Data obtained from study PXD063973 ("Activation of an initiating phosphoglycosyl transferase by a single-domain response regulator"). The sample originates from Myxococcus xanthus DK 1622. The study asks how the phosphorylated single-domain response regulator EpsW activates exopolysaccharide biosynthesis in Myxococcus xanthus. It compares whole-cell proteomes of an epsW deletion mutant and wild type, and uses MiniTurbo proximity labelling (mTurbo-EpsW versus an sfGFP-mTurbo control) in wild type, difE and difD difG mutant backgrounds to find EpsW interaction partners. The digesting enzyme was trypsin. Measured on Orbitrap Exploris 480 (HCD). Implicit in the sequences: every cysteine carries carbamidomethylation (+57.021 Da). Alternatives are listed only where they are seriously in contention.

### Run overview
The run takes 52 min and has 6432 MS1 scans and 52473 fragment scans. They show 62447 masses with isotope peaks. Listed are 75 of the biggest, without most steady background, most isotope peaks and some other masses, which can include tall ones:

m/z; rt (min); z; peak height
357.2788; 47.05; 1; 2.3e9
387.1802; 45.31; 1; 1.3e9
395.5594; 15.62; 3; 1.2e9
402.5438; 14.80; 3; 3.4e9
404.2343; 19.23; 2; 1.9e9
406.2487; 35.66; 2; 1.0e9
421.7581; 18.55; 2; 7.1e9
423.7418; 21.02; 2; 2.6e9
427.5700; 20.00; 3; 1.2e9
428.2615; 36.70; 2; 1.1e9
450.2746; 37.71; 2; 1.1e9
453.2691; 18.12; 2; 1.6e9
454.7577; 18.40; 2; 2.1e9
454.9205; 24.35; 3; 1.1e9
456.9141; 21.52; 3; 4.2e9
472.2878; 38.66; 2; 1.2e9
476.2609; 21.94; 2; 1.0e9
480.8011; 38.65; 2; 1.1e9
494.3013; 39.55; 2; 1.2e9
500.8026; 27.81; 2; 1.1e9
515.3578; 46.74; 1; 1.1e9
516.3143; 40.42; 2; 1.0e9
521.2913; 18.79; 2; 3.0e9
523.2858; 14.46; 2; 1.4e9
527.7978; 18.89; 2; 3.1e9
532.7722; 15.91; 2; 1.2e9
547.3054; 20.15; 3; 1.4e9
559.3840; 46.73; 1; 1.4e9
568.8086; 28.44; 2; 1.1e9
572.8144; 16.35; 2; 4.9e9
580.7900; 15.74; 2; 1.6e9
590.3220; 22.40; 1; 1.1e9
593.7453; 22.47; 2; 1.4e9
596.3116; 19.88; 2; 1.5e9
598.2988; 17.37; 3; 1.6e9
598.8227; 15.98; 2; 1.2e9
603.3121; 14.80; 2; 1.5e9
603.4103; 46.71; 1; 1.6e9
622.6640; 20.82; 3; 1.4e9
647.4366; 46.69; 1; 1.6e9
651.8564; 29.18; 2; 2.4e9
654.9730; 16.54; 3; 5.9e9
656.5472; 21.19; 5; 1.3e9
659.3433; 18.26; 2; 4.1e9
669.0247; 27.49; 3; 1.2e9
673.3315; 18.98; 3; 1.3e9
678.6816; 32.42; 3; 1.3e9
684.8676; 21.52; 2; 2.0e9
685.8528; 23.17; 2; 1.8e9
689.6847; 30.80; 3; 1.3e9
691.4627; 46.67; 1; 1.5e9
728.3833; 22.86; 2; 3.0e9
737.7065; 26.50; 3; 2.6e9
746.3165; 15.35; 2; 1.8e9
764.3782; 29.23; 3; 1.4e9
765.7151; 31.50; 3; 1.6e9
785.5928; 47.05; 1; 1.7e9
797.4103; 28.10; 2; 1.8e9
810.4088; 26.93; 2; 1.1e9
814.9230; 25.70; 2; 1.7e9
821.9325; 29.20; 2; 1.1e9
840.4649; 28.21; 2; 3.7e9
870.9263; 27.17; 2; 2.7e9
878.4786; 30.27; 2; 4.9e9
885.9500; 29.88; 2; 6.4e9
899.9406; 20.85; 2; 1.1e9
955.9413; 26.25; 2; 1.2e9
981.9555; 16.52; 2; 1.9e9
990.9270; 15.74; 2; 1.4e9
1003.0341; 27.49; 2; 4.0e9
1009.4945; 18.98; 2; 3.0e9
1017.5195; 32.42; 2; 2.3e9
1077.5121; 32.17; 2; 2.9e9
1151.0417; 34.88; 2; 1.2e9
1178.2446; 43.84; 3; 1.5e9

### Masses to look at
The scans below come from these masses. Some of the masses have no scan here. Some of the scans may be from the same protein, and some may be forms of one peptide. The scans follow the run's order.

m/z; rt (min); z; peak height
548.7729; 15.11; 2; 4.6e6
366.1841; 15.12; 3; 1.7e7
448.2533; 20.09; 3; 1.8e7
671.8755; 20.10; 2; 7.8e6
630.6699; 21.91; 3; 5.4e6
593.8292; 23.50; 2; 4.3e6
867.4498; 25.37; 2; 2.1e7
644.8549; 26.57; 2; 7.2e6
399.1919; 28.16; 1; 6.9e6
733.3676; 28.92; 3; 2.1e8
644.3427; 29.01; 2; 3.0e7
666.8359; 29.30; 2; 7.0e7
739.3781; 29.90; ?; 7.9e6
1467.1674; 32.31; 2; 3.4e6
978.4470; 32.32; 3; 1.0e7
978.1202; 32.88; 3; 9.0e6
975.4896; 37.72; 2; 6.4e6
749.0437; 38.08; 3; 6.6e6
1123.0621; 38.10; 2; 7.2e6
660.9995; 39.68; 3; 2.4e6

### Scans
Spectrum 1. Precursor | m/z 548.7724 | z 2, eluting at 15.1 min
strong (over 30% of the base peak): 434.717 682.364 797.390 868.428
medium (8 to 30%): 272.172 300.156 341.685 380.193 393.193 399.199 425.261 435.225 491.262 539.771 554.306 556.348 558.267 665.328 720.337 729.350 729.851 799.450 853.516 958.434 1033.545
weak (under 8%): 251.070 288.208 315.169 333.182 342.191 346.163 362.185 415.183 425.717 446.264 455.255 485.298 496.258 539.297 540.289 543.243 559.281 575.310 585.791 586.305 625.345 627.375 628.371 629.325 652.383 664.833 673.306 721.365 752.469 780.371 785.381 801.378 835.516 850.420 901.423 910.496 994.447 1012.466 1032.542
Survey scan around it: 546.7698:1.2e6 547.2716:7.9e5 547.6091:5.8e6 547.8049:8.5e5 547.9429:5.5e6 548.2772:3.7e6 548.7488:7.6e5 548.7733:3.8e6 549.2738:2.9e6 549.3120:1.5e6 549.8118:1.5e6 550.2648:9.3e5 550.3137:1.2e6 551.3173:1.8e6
Suggested sequence: DLADGAEHLR 99%
Peak labels:
y8 868.428
y7 797.390
y6 682.364
y8^2+ 434.717
y6^2+ 341.685
y7^2+ 399.199
y4 554.306
y3 425.261
b3 300.156
int. EHL 380.193
precursor-H2O^2+ 539.771
y9^2+ 491.262
y8-H2O 850.420
y5 625.345
y8-H2O^2+ 425.717
int. EHL-H2O 362.185
b4 415.183
b6 543.243
y7-NH3 780.371

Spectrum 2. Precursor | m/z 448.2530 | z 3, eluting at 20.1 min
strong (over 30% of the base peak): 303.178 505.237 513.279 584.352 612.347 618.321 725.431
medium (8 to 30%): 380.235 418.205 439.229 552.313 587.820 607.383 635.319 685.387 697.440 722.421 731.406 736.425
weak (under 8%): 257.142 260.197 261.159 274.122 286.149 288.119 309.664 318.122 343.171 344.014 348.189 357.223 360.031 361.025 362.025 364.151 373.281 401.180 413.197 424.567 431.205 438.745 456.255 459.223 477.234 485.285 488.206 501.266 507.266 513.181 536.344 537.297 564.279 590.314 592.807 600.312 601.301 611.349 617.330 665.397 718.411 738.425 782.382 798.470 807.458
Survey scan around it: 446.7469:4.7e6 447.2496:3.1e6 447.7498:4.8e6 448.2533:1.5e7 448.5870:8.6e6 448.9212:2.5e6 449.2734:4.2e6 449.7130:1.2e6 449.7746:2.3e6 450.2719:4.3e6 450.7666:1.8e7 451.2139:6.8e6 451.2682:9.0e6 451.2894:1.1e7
Suggested sequence: RGEIGVILSDQR 99%
Peak labels:
b6 612.347
y5 618.321
y4 505.237
y2 303.178
b5 513.279
b7 725.431
a6 584.352
y6 731.406
a7 697.440
y3 418.205
b4-NH3 439.229
y5^2+ 309.664
y5-H2O 600.312
y2-NH3 286.149
b3 343.171
b4 456.255
a5 485.285
y4-NH3 488.206
b5^2+ 257.142
y3-NH3 401.180

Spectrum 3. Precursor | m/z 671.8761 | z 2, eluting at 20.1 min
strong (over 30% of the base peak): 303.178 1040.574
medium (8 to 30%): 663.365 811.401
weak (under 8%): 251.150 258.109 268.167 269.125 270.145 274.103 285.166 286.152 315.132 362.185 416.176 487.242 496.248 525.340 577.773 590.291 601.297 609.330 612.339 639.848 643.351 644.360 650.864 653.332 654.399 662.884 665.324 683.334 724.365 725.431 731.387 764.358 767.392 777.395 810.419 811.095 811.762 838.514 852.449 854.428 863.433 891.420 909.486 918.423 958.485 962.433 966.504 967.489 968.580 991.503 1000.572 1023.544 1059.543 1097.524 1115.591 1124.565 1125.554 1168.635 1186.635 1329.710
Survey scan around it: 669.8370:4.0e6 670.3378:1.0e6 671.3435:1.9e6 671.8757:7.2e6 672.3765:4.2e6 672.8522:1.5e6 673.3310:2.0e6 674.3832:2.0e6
Same neutral mass as scan 2, at another charge and at about the same time. Shared peaks include scan 2's b6, b7 and y2.
Suggested sequence: RGEIGVILSDQR 99%
Peak labels:
y2 303.178
b10 1040.574
precursor-NH3^2+ 663.365
b10-NH3 1023.544
y2-NH3 286.152
y11 1186.635
b7 725.431
b8 838.514
b5-NH3 496.248
b11 1168.635
y9 1000.572
b6 612.339
y5-NH3 601.297
y2-H2O 285.166

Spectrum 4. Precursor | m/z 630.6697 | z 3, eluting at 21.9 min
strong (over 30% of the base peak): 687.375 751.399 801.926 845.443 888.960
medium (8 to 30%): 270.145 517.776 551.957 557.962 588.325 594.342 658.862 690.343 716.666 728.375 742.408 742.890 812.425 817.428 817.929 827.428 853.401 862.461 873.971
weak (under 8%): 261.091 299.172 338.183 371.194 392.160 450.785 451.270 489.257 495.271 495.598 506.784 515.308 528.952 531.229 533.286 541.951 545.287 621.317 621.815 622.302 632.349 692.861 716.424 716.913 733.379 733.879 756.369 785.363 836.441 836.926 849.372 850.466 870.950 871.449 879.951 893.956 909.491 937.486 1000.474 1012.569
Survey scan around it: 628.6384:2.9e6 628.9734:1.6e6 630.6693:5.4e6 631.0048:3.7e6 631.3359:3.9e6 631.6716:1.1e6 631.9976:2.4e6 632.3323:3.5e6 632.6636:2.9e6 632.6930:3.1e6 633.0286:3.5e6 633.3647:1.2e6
Suggested sequence: LSSTQGEGTEIEITLRR 99%
Peak labels:
y12^2+ 687.375
y15^2+ 845.443
y16^2+ 888.960
y13^2+ 751.399
y14^2+ 801.926
y10^2+ 594.342
y13-NH3^2+ 742.890
y11^2+ 658.862
b3-H2O 270.145
y16-H2O^2+ 879.951
y15-H2O^2+ 836.441
y15-NH3^2+ 836.926
b4-H2O 371.194
y7^2+ 450.785
y8^2+ 515.308

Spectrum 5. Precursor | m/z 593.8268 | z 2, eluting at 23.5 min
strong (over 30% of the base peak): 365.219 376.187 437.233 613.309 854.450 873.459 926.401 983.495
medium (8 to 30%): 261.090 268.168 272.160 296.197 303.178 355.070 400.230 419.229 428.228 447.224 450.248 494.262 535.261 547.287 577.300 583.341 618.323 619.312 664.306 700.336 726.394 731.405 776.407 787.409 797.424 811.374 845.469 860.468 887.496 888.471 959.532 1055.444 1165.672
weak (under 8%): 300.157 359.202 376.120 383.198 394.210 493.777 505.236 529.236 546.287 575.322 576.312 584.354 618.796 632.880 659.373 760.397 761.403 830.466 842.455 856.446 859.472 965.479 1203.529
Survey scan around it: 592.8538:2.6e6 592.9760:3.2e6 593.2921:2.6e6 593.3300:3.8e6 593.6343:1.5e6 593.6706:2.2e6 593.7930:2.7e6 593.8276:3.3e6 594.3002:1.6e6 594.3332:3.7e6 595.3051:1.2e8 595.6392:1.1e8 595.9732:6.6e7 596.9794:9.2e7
Compared with scan 2, the neutral mass is about 156.10 Da lighter. Recurring here: that scan's y2, y4, y5 and y6. Moved by the same mass: that scan's b4 to 300.157 (b3 here).
Suggested sequence: GEIGVILSDQR 90%
Peak labels:
y6 731.405
y5 618.323
y2 303.178
y8 887.496
a3 272.160
y4 505.236
b3 300.157
y7 830.466
Probable second peptide in the scan: MEDFESSWR [z=2] - b2 261.090, b3 376.120, y4 535.261, y5 664.306, y6 811.374, y7 926.401, y8 1055.444

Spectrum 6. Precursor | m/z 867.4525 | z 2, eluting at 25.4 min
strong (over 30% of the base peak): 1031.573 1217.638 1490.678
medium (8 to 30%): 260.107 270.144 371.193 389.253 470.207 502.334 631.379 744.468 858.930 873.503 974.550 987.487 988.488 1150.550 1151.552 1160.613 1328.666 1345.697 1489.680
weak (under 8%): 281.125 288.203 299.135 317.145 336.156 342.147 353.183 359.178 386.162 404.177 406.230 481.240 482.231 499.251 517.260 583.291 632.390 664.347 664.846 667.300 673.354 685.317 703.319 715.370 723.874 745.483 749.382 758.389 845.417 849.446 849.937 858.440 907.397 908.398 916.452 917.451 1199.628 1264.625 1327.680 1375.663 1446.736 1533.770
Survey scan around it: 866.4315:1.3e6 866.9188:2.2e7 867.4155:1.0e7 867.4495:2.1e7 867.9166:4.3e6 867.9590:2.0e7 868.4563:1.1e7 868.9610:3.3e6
Suggested sequence: LSSTQGEGTEIEITLR 99%
Peak labels:
y11 1217.638
y9 1031.573
y3 389.253
y12 1345.697
y10 1160.613
y5 631.379
y7 873.503
y4 502.334
y6 744.468
y8 974.550
b4-H2O 371.193
y12-NH3 1328.666
b3-H2O 270.144
precursor-NH3^2+ 858.930
b5 517.260
precursor-H2O^2+ 858.440
y12-NH3^2+ 664.846
y11-H2O 1199.628
y2 288.203
y12-H2O^2+ 664.347
y12^2+ 673.354
y13 1446.736
int. STQ-H2O 299.135
b5-H2O 499.251
y14-H2O^2+ 758.389
int. SSTQ 404.177
int. STQ 317.145
y13-NH3^2+ 715.370
b7-H2O 685.317
y13^2+ 723.874
b7 703.319
y14 1533.770
y12-H2O 1327.680

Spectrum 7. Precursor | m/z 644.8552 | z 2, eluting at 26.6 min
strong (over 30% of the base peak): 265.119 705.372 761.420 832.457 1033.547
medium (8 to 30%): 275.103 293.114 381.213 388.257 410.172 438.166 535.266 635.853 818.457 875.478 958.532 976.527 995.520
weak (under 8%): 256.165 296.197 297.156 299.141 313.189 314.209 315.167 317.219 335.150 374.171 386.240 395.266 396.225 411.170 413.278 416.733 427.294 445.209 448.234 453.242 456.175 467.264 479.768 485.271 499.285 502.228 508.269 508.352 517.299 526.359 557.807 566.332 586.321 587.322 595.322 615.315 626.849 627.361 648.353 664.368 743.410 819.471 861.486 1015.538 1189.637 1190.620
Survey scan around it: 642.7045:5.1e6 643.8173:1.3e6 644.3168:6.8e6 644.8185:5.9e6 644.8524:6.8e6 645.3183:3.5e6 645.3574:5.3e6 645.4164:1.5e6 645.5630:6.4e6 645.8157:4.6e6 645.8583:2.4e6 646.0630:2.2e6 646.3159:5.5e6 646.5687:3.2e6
Suggested sequence: VGVGTGLGLSICR 99%
Peak labels:
y6 705.372
y10 1033.547
y8 875.478
y4 535.266
y9 976.527
precursor-H2O^2+ 635.853
y7 818.457
int. LSI 314.209
int. LSI-H2O 296.197
y5 648.353
y11-H2O^2+ 557.807
y10-H2O^2+ 508.269
y12-H2O^2+ 586.321
int. GVGT 315.167
y12 1189.637
y2 335.150
b7-H2O 566.332
b5-H2O 396.225
y10-H2O 1015.538
y3 448.234
b4 313.189
b3 256.165
y12^2+ 595.322
b6-H2O 453.242

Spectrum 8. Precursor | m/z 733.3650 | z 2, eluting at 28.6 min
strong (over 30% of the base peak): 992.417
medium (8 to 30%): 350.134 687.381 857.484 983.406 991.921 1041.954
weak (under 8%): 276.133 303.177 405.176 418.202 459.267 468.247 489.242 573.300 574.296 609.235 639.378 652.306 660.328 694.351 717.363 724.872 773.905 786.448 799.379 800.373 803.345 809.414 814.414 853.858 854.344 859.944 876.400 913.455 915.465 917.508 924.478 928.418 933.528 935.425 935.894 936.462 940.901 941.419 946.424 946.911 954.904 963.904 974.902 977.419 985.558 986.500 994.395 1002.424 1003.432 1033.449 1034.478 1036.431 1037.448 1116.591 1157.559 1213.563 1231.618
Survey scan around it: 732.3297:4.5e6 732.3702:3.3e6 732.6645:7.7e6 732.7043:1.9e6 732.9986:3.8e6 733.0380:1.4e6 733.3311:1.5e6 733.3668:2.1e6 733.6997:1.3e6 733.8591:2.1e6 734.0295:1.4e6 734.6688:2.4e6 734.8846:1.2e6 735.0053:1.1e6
Suggested sequence: YADMQAVIDAVNR 90%
Peak labels:
y8 857.484
y6 687.381
b3 350.134
y7 786.448
y9 985.558
y5 574.296
y11 1231.618
y4 459.267
y10 1116.591
b5 609.235

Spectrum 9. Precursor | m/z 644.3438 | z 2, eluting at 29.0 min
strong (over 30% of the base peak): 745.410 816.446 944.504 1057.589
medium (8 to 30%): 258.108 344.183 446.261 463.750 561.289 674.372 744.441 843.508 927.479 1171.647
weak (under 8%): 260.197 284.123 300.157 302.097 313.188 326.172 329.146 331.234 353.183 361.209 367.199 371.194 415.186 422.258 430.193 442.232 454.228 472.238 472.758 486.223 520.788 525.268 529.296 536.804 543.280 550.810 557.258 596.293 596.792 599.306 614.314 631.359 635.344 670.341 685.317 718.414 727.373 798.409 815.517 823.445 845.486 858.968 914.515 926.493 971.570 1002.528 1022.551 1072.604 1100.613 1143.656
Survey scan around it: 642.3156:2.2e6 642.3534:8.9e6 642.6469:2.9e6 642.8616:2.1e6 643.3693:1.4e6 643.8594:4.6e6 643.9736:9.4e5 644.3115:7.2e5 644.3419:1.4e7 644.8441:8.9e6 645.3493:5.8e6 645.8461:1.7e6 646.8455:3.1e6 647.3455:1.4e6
Suggested sequence: TELQAALDDALK 99%
Peak labels:
y8 816.446
y7 745.410
y9 944.504
y10 1057.589
y9-NH3 927.479
y6 674.372
b3 344.183
y5 561.289
y4 446.261
y9-H2O^2+ 463.750
b4 472.238
int. LQA 313.188
y3 331.234
y10^2+ 529.296
b5 543.280
y9-H2O 926.493
y2 260.197
b3-H2O 326.172
y9^2+ 472.758
int. ELQ-H2O 353.183
y10-NH3^2+ 520.788
int. ELQ 371.194
precursor-H2O^2+ 635.344
int. ALD 300.157
b6 614.314
b4-H2O 454.228
int. DDA 302.097
b5-H2O 525.268
int. ELQA 442.232

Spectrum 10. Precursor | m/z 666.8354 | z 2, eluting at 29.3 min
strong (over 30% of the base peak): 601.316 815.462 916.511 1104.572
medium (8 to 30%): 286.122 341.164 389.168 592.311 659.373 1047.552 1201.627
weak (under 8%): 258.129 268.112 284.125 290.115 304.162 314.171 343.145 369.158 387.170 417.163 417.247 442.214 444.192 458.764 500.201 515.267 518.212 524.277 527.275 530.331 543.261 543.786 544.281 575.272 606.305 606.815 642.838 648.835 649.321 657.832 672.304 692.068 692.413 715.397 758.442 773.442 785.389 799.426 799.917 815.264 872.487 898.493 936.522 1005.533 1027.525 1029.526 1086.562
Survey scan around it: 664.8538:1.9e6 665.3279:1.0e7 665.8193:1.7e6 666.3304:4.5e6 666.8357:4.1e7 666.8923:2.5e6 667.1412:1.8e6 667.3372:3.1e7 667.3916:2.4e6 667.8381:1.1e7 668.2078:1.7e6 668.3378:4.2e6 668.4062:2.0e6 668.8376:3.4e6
Suggested sequence: MPGMTGVELLER 99%
Peak labels:
y11^2+ 601.316
y8 916.511
y10 1104.572
y7 815.462
b3 286.122
y11 1201.627
y5 659.373
y9 1047.552
y11-H2O^2+ 592.311
a4 389.168
y4 530.331
precursor-H2O^2+ 657.832
b4 417.163
y6 758.442
int. PGMT 387.170
y2 304.162
y3 417.247
y8-H2O 898.493
b5 518.212
int. PGMTGV 543.261
y10-H2O 1086.562
b5-H2O 500.201
y10-H2O^2+ 543.786
y10-NH3^2+ 544.281
a3 258.129
int. PGMTG 444.192
b3-H2O 268.112
y8^2+ 458.764
y9^2+ 524.277
int. GMT 290.115

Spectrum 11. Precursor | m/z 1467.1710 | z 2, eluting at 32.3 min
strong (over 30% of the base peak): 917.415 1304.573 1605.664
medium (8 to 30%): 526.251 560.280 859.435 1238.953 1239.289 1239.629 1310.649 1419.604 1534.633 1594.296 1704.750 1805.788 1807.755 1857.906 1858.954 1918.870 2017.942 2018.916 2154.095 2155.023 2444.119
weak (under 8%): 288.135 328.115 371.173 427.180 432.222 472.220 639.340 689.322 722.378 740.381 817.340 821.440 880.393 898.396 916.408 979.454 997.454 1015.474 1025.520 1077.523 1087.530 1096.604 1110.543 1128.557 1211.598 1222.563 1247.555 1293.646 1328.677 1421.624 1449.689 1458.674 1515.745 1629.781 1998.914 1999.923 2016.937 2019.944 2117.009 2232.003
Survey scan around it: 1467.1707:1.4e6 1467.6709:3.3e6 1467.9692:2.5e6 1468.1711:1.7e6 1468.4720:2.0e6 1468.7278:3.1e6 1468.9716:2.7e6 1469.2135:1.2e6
Suggested sequence: WTTTPDDVVLTVADN[+0.9840]GCGIPMEQQER 99%
Peak labels:
y7 917.415
y14 1605.664
y11 1304.573
y16 1805.788
y17 1918.870
y12 1419.604
y18 2017.942
y15 1704.750
y13 1534.633
y22 2444.119
int. PDDVV 526.251
y4 560.280
b9 1015.474
y9 1087.530
b4-H2O 472.220
b10-H2O 1110.543
y10 1247.555
y22^2+ 1222.563
precursor-NH3^2+ 1458.674
int. PDDVVL 639.340
b8-H2O 898.396
y5 689.322
b19-H2O 13C 1999.923
b8 916.408
b11-H2O 1211.598
b7 817.340
b10 1128.557
int. PDD 328.115
b19 2016.937
y3 432.222
b15 1629.781
b2 288.135
b12 1328.677
y19 2117.009
b19-H2O 1998.914
b3-H2O 371.173

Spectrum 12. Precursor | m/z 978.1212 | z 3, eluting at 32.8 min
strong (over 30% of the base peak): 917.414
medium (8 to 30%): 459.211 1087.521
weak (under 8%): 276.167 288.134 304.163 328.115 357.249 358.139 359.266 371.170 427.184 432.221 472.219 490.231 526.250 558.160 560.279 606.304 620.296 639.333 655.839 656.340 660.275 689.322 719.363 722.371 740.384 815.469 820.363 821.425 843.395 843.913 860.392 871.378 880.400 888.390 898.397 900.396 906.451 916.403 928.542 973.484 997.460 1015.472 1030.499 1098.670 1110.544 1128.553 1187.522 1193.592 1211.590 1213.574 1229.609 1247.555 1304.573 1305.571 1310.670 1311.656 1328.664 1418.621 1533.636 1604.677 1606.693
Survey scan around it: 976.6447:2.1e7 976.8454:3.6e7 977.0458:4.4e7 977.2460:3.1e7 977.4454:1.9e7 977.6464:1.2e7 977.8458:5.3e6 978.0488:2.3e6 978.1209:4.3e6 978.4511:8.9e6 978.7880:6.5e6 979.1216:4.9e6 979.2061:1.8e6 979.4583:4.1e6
Relative to scan 11, this peptide measures about 0.99 Da lighter. Recurring here: that scan's b12, y3, y4, y5, y7, y9, y10 and y11. Moved by the same mass: scan 11's y12 to 1418.621, y13 to 1533.636, y14 to 1604.677.
Suggested sequence: WTTTPDDVVLTVADNGCGIPMEQQER 99%
Peak labels:
y7 917.414
y7^2+ 459.211
y9 1087.521
y4 560.279
y5 689.322
b9 1015.472
b4-H2O 472.219
b11-H2O 1211.590
b2 288.134
y6 820.363
y11 13C 1305.571
b8-H2O 898.397
y13 1533.636
b9-H2O 997.460
b12-H2O 1310.670
y11 1304.573
b10 1128.553
y7-NH3 900.396
y3 432.221
b8 916.403
y10 1247.555
int. PDDVV 526.250
b10-H2O 1110.544
y14 1604.677
int. PDDVVL 639.333
b3-H2O 371.170
b11 1229.609
b4 490.231
int. ADNG 358.139
int. PDDV 427.184
y2 304.163
y12 1418.621
int. PDD 328.115
y8 1030.499
b12 1328.664

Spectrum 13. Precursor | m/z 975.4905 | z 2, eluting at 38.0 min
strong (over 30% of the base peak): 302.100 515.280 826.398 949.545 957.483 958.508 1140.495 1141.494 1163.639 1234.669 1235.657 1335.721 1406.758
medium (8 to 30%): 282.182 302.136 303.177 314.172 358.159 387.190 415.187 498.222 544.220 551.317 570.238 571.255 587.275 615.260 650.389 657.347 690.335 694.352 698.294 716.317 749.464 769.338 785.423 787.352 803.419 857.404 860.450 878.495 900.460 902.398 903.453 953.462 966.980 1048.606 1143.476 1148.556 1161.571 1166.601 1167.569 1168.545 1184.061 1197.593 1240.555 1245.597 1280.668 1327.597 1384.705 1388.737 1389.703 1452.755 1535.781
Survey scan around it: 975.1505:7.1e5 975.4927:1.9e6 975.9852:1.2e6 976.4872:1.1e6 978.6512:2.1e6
Suggested sequence: GEDLEATADVAEVVSFAVK 99%
Peak labels:
y13 1335.721
y14 1406.758
y9 949.545
b3 302.100
y12 1234.669
y11 1163.639
y15 1535.781
y10 1048.606
y5 551.317
b4 415.187
precursor-NH3^2+ 966.980
b8-H2O 769.338
y6 650.389
y7 749.464
b6 615.260
b7-H2O 698.294
y8 878.495
int. EDL 358.159
y14-H2O 1388.737
y14-NH3 1389.703
b8 787.352
a4 387.190
b5 544.220
int. EAT 302.136
b7 716.317
int. LEA 314.172

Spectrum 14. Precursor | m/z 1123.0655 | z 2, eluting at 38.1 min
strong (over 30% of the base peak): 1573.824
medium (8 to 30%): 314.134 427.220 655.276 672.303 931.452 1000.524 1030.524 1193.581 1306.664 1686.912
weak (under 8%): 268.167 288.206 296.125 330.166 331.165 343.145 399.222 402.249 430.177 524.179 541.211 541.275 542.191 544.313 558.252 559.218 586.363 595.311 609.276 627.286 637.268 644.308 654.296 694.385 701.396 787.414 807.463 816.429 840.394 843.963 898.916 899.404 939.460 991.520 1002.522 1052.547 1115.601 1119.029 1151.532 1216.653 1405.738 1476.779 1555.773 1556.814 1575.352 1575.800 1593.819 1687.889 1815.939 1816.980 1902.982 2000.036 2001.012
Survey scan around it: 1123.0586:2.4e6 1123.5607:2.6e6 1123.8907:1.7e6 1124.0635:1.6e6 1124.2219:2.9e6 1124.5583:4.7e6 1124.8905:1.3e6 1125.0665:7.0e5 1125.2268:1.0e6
Suggested sequence: MNPSELPAVLYVDDDALNLR 99%
Peak labels:
y14 1573.824
y11 1306.664
y10 1193.581
b6 672.303
int. PSEL 427.220
y15 1686.912
int. PSE 314.134
y18^2+ 1000.524
y8 931.452
b6-NH3 655.276
y9 1030.524
int. PSE-H2O 296.125
b5 559.218
b5-H2O 541.211
y12 1405.738
y7 816.429
y5 586.363
y13 1476.779
a6 644.308
b9 939.460
y14^2+ 787.414
b5-NH3 542.191
y6 701.396
y16 1815.939
y15^2+ 843.963
b6-H2O 654.296
b10 1052.547
y18 2000.036
int. PAV 268.167
y3 402.249
y18-H2O^2+ 991.520
b8 840.394
int. PSELPA 595.311
b4 430.177
y14-NH3 1556.814
int. PAVLY 544.313
y17 1902.982
y2 288.206
b3 343.145
int. SEL 330.166

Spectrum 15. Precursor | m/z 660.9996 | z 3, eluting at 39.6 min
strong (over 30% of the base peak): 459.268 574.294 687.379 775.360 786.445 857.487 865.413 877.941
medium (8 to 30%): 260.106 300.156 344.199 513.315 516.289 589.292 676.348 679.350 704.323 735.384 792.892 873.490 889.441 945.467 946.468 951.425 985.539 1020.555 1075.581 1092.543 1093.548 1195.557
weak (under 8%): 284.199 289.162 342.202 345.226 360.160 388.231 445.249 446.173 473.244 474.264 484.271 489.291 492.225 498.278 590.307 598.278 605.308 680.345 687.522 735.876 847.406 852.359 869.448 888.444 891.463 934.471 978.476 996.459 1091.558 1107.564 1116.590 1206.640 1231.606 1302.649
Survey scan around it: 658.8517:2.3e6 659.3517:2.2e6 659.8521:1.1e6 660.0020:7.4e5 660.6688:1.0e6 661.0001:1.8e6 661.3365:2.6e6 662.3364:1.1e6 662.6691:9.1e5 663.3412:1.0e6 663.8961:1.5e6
Compared with scan 8, the neutral mass is about 515.26 Da heavier. Shared peaks include scan 8's y4, y5, y6, y7, y8, y9, y10 and y11. Moved by the same mass: that scan's b3 to 865.413 (b8 here).
Suggested sequence: MLVTAYADMQAVIDAVNR 99%
Peak labels:
y6 687.379
y5 574.294
y8 857.487
y7 786.445
y4 459.268
b8 865.413
b11 1195.557
b6 679.350
b3 344.199
y9 985.539
int. IDA 300.156
int. MQ 260.106
b5 516.289
y2 289.162
y9-H2O^2+ 484.271
int. ADMQ 446.173
y3 388.231
b5-H2O 498.278
b9 996.459
b4 445.249
b8-H2O 847.406
int. AVI 284.199
y10 1116.590
y11 1231.606
y12 1302.649
Probable second peptide in the scan: ILDMLQATFGLADDEVAR [z=3] - b3 342.202, y3 345.226, b4 473.244, y4 474.264, y5 589.292, y6 704.323, y7 775.360, y8 888.444, y9 945.467

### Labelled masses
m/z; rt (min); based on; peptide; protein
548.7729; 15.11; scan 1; DLADGAEHLR; asgA
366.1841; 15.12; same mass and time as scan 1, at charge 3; DLADGAEHLR; asgA
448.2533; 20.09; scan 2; RGEIGVILSDQR; asgA
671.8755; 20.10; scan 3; RGEIGVILSDQR; asgA
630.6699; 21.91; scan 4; LSSTQGEGTEIEITLRR; asgA
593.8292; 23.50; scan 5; GEIGVILSDQR; asgA
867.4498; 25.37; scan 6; LSSTQGEGTEIEITLR; asgA
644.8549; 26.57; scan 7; VGVGTGLGLSICR; asgA
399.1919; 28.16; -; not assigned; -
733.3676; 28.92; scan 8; YADMQAVIDAVNR; asgA
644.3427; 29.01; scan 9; TELQAALDDALK; asgA
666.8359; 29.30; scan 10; MPGMTGVELLER; asgA
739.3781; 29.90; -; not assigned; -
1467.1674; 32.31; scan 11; WTTTPDDVVLTVADN[+0.9840]GCGIPMEQQER; asgA
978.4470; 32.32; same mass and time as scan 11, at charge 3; WTTTPDDVVLTVADN[+0.9840]GCGIPMEQQER; asgA
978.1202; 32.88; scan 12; WTTTPDDVVLTVADNGCGIPMEQQER; asgA
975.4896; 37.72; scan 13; GEDLEATADVAEVVSFAVK; asgA
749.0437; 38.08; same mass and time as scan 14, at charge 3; MNPSELPAVLYVDDDALNLR; asgA
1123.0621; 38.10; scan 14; MNPSELPAVLYVDDDALNLR; asgA
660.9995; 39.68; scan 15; MLVTAYADMQAVIDAVNR; asgA

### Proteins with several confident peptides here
- Scans 1, 2, 3, 4, 5, 6, 7, 8, 9, 10, 11, 12, 13, 14 and 15: 13 peptides of histidine kinase (asgA, Q1D8Y4). These scans cover residues 1-20, 49-72, 83-100, 114-125, 210-219, 231-249, 305-330, 341-353 and 365-381 of its 385 residues.